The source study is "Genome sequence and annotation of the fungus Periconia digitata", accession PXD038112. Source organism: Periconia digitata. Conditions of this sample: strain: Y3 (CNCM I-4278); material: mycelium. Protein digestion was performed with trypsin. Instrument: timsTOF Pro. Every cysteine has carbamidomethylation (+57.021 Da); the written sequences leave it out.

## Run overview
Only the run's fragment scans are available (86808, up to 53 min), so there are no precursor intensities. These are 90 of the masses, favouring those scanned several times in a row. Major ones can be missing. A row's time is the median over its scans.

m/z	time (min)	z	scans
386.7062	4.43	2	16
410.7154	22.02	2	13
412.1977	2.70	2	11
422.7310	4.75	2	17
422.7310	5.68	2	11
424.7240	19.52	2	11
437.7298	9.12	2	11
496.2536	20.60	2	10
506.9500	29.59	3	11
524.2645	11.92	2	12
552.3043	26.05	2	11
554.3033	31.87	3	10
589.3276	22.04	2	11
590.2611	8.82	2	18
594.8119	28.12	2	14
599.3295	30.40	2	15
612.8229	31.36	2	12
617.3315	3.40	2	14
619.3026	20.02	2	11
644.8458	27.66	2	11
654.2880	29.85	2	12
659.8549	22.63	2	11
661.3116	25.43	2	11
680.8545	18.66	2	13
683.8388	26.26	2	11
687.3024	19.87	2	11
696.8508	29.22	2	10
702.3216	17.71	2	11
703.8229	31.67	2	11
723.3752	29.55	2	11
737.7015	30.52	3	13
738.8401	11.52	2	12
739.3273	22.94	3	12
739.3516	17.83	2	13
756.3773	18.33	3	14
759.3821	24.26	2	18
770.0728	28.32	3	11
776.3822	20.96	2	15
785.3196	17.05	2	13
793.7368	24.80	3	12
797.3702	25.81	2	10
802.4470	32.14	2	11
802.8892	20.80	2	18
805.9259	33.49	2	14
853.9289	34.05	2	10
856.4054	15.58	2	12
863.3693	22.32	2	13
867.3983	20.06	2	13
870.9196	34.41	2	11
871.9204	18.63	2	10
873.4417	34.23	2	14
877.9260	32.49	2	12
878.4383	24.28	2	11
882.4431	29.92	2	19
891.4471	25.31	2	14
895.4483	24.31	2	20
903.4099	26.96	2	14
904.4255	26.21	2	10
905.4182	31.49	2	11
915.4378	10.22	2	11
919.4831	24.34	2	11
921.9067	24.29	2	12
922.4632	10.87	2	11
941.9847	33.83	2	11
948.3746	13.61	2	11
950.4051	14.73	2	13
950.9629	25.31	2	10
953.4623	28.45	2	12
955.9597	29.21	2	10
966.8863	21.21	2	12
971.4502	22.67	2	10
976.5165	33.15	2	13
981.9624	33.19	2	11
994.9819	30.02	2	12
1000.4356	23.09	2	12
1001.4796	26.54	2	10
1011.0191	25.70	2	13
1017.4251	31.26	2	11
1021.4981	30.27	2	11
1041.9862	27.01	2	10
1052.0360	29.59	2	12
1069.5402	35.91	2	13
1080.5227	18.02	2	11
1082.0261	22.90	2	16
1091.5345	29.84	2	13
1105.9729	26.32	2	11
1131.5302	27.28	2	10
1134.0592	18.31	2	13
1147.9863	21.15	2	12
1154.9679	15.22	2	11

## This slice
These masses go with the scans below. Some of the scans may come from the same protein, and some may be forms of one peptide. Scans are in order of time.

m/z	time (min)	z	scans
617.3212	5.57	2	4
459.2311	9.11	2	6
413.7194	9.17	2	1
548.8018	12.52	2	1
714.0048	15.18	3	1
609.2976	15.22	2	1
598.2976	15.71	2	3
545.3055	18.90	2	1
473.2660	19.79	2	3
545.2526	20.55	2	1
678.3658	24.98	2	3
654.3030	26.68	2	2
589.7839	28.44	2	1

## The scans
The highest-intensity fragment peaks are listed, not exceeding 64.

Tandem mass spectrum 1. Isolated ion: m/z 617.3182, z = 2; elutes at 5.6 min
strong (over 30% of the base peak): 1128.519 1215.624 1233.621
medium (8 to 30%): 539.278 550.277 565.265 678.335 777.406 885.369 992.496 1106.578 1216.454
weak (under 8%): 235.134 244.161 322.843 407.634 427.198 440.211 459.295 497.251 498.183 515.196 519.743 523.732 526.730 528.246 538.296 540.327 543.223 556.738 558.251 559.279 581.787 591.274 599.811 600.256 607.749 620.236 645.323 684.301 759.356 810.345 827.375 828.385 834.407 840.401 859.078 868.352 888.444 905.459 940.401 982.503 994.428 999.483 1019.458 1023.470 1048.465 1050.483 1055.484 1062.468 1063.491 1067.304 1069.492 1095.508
Fragment matches:
mz,ion
550.28,y5
678.34,y6 +Q
777.41,y7 +V
905.46,y8 +Q
992.50,y9 +S
440.21,b4-NH3
538.30,b5-H2O
539.28,b5-NH3
Peptide call: QLSQVQSQTSK [almost certain]

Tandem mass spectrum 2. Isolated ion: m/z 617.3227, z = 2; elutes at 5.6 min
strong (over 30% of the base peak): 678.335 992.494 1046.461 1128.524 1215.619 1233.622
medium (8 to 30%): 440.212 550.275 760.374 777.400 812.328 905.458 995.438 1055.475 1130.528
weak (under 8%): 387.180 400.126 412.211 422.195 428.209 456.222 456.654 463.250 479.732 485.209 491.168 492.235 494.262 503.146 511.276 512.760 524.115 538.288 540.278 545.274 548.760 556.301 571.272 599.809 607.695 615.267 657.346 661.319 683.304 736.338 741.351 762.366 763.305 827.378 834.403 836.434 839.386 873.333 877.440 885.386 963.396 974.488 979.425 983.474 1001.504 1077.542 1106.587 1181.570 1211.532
The same precursor as scan 1 and at about the same time. Shared peaks include scan 1's y5, y6, y7, y8 and y9.
Fragment matches:
mz,ion
463.25,y4
550.28,y5 +S
678.34,y6 +Q
777.40,y7 +V
905.46,y8 +Q
992.49,y9 +S
556.30,b5
760.37,y7-NH3
974.49,y9-H2O
440.21,b4-NH3
538.29,b5-H2O
983.47,b9-NH3
1233.62,prec
Peptide call: QLSQVQSQTSK [almost certain]

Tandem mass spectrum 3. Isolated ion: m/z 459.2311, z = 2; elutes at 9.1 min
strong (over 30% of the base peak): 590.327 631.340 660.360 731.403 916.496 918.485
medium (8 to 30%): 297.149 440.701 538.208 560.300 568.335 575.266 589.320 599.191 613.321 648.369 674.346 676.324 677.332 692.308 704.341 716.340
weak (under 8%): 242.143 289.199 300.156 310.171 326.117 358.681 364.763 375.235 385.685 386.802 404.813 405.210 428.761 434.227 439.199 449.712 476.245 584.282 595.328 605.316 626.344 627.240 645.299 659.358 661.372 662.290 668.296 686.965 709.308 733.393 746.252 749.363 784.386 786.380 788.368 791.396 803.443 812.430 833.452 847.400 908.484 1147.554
Fragment matches:
mz,ion
405.21,y3 +TER
476.25,y4 +A
589.32,y5 +L
660.36,y6 +A
731.40,y7 +A
Peptide call: ADAALATER [almost certain]

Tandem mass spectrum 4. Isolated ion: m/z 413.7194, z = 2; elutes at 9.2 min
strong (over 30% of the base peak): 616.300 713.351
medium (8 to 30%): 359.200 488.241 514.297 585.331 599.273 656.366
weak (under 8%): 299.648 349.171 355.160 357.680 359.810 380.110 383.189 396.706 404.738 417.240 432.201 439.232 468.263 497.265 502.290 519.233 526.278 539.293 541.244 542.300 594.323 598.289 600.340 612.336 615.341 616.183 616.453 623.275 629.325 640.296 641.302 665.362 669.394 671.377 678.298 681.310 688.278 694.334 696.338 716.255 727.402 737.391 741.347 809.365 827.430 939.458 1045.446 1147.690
Fragment matches:
mz,ion
359.20,y3 +PSR
488.24,y4 +E
616.30,y5 +Q
713.35,y6 +P
598.29,y5-H2O
599.27,y5-NH3
299.65,y5-H2O++
696.34,y6-NH3
355.16,internal PQE
Peptide call: LPQEPSR [almost certain]

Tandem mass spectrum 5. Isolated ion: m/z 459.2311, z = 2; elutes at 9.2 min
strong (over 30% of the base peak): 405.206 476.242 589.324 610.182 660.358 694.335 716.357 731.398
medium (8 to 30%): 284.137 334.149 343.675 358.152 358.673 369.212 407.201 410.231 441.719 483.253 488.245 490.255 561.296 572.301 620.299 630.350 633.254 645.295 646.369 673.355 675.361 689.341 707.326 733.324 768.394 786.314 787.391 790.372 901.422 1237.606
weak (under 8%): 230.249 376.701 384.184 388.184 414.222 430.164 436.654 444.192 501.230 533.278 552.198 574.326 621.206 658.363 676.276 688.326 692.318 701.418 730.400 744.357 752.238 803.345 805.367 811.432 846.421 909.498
Same precursor as scan 3 and at about the same time. The peaks in common include scan 3's y3, y4, y5, y6 and y7.
Fragment matches:
mz,ion
405.21,y3 +TER
476.24,y4 +A
589.32,y5 +L
660.36,y6 +A
731.40,y7 +A
846.42,y8 +D
572.30,y5-NH3
Peptide call: ADAALATER [almost certain]

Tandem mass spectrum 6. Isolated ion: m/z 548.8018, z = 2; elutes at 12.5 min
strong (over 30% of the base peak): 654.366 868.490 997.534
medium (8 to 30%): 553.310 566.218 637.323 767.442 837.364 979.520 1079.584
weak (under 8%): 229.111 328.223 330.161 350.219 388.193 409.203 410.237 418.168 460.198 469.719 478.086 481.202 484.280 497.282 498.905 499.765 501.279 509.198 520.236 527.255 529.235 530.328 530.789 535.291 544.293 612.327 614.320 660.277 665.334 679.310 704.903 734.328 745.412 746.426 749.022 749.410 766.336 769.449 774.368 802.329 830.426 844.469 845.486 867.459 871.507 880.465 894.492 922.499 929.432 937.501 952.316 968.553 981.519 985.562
Fragment matches:
mz,ion
553.31,y4
654.37,y5 +T
767.44,y6 +L
868.49,y7 +T
997.53,y8 +E
330.16,b3 +VET
544.29,b5 +LT
922.50,b8 +QLH
637.32,y5-NH3
979.52,y8-H2O
894.49,a8
Peptide call: VETLTQLHR [almost certain]

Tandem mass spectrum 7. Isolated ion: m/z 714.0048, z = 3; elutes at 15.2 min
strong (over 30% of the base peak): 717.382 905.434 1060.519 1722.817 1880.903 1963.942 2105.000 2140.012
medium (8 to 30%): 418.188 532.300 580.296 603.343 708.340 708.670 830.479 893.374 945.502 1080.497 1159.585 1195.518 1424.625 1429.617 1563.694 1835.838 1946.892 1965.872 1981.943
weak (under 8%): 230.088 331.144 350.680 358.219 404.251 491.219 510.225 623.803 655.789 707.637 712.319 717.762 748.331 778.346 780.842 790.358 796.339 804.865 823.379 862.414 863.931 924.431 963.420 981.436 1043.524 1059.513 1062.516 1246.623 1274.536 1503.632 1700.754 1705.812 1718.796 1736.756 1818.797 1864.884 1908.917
Fragment matches:
mz,ion
404.25,y4
532.30,y5 +Q
603.34,y6 +A
717.38,y7 +N
830.48,y8 +L
945.50,y9 +D
1060.52,y10 +D
1159.59,y11 +V
580.30,y11++
1246.62,y12 +S
623.80,y12++
1722.82,y17
905.43,y18++ +S
1880.90,y19 +A
1981.94,y20 +T
418.19,b5
823.38,b9
981.44,b11 +AS
491.22,b11++
1080.50,b12 +V
1195.52,b13 +D
655.79,b14++ +D
712.32,b15++ +L
804.87,b17++ +NA
1736.76,b18 +Q
1835.84,b19 +V
350.68,y7-NH3++
1705.81,y17-NH3
1963.94,y20-H2O
963.42,b11-H2O
796.34,b17-NH3++
1718.80,b18-H2O
1818.80,b19-NH3
708.34,prec-NH3+++
2140.01,prec
708.67,prec-NH3+++ iso1
Peptide call: ASTASPGHNASVDDLNAQVASK [almost certain]

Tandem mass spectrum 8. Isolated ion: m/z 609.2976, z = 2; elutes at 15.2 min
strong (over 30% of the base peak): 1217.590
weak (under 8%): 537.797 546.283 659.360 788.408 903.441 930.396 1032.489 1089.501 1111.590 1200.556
Fragment matches:
mz,ion
546.28,y4
659.36,y5 +L
788.41,y6 +E
903.44,y7 +D
1032.49,y8 +E
1089.50,y9 +G
930.40,b8
1217.59,prec
Peptide call: KGEDELEELR [highly likely]

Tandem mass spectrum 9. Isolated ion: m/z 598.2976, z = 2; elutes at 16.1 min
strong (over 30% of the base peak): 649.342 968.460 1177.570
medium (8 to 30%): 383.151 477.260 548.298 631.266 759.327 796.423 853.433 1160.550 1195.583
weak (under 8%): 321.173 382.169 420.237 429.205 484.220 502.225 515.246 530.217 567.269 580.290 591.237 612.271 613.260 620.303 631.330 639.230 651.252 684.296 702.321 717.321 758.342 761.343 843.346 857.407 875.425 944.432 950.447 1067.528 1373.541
Fragment matches:
mz,ion
321.17,y3 +SSK
420.24,y4 +V
477.26,y5 +G
548.30,y6 +A
649.34,y7 +T
796.42,y8 +F
853.43,y9 +G
968.46,y10 +D
1067.53,y11 +V
875.43,b9
631.33,y7-H2O
950.45,y10-H2O
382.17,b4-H2O
383.15,b4-NH3
530.22,b5-NH3
631.27,b6-NH3
758.34,b8-H2O
759.33,b8-NH3
857.41,b9-H2O
944.43,b10-H2O
1195.58,prec
Peptide call: QVDGFTAGVSSK [almost certain]

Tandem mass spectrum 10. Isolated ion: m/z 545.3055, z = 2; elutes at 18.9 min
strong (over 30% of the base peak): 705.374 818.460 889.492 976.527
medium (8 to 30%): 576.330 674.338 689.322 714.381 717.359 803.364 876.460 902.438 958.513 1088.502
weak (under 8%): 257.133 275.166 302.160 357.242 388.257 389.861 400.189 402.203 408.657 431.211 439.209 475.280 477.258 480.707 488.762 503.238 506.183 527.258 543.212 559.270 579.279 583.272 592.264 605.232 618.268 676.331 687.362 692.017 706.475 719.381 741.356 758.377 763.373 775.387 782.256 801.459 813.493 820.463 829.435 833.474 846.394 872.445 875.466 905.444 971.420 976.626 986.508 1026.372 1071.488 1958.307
Fragment matches:
mz,ion
275.17,y2 +QK
388.26,y3 +L
475.28,y4 +S
576.33,y5 +T
705.37,y6 +E
818.46,y7 +L
889.49,y8 +A
976.53,y9 +S
488.76,y9++
687.36,y6-H2O
958.51,y9-H2O
431.21,internal LETS
Peptide call: ISALETSLQK [almost certain]

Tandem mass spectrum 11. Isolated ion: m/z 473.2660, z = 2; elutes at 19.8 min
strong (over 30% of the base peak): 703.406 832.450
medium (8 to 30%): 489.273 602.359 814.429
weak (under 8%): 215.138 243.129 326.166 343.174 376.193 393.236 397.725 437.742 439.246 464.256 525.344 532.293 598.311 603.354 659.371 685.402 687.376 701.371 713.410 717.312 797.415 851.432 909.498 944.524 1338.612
Fragment matches:
mz,ion
376.19,y3 +NSR
489.27,y4 +L
602.36,y5 +L
703.41,y6 +T
832.45,y7 +E
243.13,b2 +LE
685.40,y6-H2O
814.43,y7-H2O
326.17,b3-H2O
439.25,b4-H2O
215.14,a2
Peptide call: LETLLNSR [almost certain]

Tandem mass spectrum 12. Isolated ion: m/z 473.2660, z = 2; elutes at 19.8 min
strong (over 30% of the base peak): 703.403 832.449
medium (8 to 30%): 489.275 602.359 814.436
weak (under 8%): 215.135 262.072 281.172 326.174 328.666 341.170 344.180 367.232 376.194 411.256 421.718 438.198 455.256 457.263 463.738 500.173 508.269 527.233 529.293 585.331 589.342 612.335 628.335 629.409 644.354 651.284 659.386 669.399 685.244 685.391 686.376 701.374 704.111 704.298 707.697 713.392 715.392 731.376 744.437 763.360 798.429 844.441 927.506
Same precursor as scan 11 and at about the same time. Shared peaks include that scan's y3, y4, y5, y6 and y7.
Fragment matches:
mz,ion
376.19,y3 +NSR
489.28,y4 +L
602.36,y5 +L
703.40,y6 +T
832.45,y7 +E
344.18,b3 +LET
457.26,b4 +L
585.33,y5-NH3
685.39,y6-H2O
686.38,y6-NH3
814.44,y7-H2O
215.14,a2
Peptide call: LETLLNSR [almost certain]

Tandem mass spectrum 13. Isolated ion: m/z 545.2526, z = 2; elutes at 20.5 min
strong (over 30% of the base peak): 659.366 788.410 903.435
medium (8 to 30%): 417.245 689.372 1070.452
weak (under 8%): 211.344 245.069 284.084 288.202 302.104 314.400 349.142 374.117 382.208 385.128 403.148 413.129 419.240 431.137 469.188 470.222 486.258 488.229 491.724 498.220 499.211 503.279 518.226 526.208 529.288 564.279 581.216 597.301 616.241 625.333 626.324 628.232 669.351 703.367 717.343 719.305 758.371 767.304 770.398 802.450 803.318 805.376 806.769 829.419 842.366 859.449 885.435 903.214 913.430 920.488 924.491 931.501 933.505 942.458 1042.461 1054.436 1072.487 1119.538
Relative to scan 8, this peptide measures about 128.09 Da lighter. Shared peaks include that scan's y5, y6 and y7.
Fragment matches:
mz,ion
288.20,y2 +LR
417.25,y3 +E
659.37,y5 +LE
788.41,y6 +E
903.44,y7 +D
431.14,b4
770.40,y6-H2O
885.44,y7-H2O
284.08,b3-H2O
413.13,b4-H2O
526.21,b5-H2O
374.12,internal EDE
Peptide call: GEDELEELR [almost certain]

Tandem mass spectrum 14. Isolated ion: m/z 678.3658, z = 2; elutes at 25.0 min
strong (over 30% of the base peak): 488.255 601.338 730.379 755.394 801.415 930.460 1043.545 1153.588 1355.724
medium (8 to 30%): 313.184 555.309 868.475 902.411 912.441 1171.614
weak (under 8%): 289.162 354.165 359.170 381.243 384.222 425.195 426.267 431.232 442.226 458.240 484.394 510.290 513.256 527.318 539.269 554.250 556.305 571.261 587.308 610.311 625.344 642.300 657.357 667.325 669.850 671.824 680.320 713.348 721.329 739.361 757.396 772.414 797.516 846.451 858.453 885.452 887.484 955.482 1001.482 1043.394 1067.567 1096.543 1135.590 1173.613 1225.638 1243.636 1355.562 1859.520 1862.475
Fragment matches:
mz,ion
289.16,y2 +NR
431.23,y4 +AA
488.26,y5 +G
601.34,y6 +L
730.38,y7 +E
801.42,y8 +A
930.46,y9 +E
1043.55,y10 +L
1171.61,y11 +Q
313.18,b3 +IAQ
426.27,b4 +L
555.31,b5 +E
755.39,b7 +AE
868.48,b8 +L
1067.57,b11 +GAA
713.35,y7-NH3
912.44,y9-H2O
1153.59,y11-H2O
527.32,a5
669.85,prec-NH3++
1355.72,prec
442.23,internal AQLE
Peptide call: IAQLEAELGAANR [almost certain]

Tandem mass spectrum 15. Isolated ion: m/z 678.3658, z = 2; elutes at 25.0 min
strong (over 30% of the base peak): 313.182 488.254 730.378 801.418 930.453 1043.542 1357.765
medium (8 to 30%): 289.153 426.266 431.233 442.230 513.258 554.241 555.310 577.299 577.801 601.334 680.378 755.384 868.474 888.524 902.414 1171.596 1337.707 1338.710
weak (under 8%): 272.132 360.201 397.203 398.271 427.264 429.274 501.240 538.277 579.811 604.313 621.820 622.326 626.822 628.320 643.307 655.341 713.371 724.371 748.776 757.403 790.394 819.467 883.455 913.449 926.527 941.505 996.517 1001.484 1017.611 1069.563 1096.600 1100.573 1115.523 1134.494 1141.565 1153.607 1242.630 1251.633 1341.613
Same precursor as scan 14 and at about the same time. The peaks in common include scan 14's y4, y5, y6, y7, y8, y9, y10 and y11.
Fragment matches:
mz,ion
360.20,y3 +ANR
431.23,y4 +A
488.25,y5 +G
601.33,y6 +L
730.38,y7 +E
801.42,y8 +A
930.45,y9 +E
1043.54,y10 +L
1171.60,y11 +Q
1242.63,y12 +A
621.82,y12++
313.18,b3 +IAQ
426.27,b4 +L
555.31,b5 +E
755.38,b7 +AE
868.47,b8 +L
996.52,b10 +GA
272.13,y2-NH3
513.26,y10-H2O++
1153.61,y11-H2O
577.30,y11-H2O++
538.28,b5-NH3
398.27,a4
Peptide call: IAQLEAELGAANR [almost certain]

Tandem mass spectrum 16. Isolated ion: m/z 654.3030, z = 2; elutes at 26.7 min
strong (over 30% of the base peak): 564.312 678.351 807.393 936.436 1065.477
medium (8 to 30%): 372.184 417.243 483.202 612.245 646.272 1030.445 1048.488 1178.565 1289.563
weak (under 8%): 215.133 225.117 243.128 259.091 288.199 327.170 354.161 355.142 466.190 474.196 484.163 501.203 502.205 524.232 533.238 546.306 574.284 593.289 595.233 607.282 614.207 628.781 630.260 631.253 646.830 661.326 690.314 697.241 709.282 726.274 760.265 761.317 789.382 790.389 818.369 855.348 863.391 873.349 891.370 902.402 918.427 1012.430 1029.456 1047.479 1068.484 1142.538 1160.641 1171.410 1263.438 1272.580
Fragment matches:
mz,ion
288.20,y2 +LR
417.24,y3 +E
564.31,y4 +F
678.35,y5 +N
807.39,y6 +E
936.44,y7 +E
1065.48,y8 +E
533.24,y8++
1178.57,y9 +L
243.13,b2 +EL
630.26,b5 +EEE
891.37,b7 +NF
546.31,y4-H2O
661.33,y5-NH3
789.38,y6-H2O
918.43,y7-H2O
1047.48,y8-H2O
524.23,y8-H2O++
354.16,b3-H2O
483.20,b4-H2O
612.25,b5-H2O
873.35,b7-H2O
259.09,internal EE
Peptide call: ELEEENFELR [almost certain]

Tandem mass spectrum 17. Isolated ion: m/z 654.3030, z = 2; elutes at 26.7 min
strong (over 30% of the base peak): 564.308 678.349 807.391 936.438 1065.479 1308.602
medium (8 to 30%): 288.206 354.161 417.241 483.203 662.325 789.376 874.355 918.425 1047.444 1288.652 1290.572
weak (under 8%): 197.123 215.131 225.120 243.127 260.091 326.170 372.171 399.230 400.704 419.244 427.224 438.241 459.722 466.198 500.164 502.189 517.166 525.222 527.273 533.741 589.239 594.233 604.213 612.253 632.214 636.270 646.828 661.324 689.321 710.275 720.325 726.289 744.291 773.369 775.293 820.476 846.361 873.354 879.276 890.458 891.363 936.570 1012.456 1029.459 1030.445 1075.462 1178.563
Same precursor as scan 16 and at about the same time. Recurring here: that scan's y2, y3, y4, y5, y6, y7, y8 and y9.
Fragment matches:
mz,ion
288.21,y2 +LR
417.24,y3 +E
564.31,y4 +F
678.35,y5 +N
807.39,y6 +E
936.44,y7 +E
1065.48,y8 +E
1178.56,y9 +L
243.13,b2 +EL
372.17,b3 +E
744.29,b6 +EEN
891.36,b7 +F
399.23,y3-H2O
661.32,y5-NH3
789.38,y6-H2O
918.43,y7-H2O
459.72,y7-H2O++
1047.44,y8-H2O
225.12,b2-H2O
354.16,b3-H2O
483.20,b4-H2O
612.25,b5-H2O
726.29,b6-H2O
873.35,b7-H2O
874.36,b7-NH3
Peptide call: ELEEENFELR [almost certain]

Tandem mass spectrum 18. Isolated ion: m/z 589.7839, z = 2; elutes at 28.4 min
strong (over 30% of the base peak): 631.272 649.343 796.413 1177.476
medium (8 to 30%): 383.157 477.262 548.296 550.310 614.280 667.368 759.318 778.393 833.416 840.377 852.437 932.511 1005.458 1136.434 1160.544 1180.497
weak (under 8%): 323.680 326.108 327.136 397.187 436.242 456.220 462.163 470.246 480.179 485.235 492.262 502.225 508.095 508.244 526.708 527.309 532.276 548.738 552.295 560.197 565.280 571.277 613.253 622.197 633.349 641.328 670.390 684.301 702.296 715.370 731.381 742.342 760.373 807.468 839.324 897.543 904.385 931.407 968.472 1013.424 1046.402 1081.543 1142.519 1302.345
Relative to scan 9, this peptide measures about 17.03 Da lighter. Shared peaks include scan 9's y5, y6, y7, y8 and y10.
Fragment matches:
mz,ion
477.26,y5
548.30,y6 +A
649.34,y7 +T
796.41,y8 +F
968.47,y10 +DG
383.16,b4
631.27,b6 +FT
702.30,b7 +A
759.32,b8 +G
778.39,y8-H2O
613.25,b6-H2O
684.30,b7-H2O
840.38,b9-H2O
Peptide call: (-17.03)-QVDGFTAGVSSK [almost certain]

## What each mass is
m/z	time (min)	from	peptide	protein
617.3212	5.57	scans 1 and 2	QLSQVQSQTSK	M protein repeat protein (A0A9W4XHY7)
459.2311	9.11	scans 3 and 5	ADAALATER	M protein repeat protein (A0A9W4XHY7)
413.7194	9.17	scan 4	LPQEPSR	Eukaryotic translation initiation factor 3 subunit H (A0A9W4U2Z4)
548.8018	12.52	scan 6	VETLTQLHR	M protein repeat protein (A0A9W4XHY7)
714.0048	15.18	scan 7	ASTASPGHNASVDDLNAQVASK	M protein repeat protein (A0A9W4XHY7)
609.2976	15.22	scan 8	KGEDELEELR	M protein repeat protein (A0A9W4XHY7)
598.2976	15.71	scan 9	QVDGFTAGVSSK	Eukaryotic translation initiation factor 3 subunit H (A0A9W4U2Z4)
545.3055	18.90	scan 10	ISALETSLQK	M protein repeat protein (A0A9W4XHY7)
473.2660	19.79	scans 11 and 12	LETLLNSR	Eukaryotic translation initiation factor 3 subunit H (A0A9W4U2Z4)
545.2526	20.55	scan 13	GEDELEELR	M protein repeat protein (A0A9W4XHY7)
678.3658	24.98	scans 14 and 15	IAQLEAELGAANR	M protein repeat protein (A0A9W4XHY7)
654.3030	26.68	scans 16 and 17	ELEEENFELR	M protein repeat protein (A0A9W4XHY7)
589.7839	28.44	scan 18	(-17.03)-QVDGFTAGVSSK	Eukaryotic translation initiation factor 3 subunit H (A0A9W4U2Z4)

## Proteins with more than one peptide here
- Scans 1, 2, 3, 5, 6, 7, 8, 10, 13, 14, 15, 16 and 17: 9 peptides of M protein repeat protein (PDIGIT_LOCUS5350, A0A9W4XHY7). These scans cover residues 164-173, 177-185, 202-212, 217-238, 270-279, 319-331, 347-355 and 429-438 of its 601 residues.
- Scans 4, 9, 11, 12 and 18: 3 peptides of Eukaryotic translation initiation factor 3 subunit H (PDIGIT_LOCUS1080, A0A9W4U2Z4). These scans cover residues 324-338 and 346-357 of its 369 residues.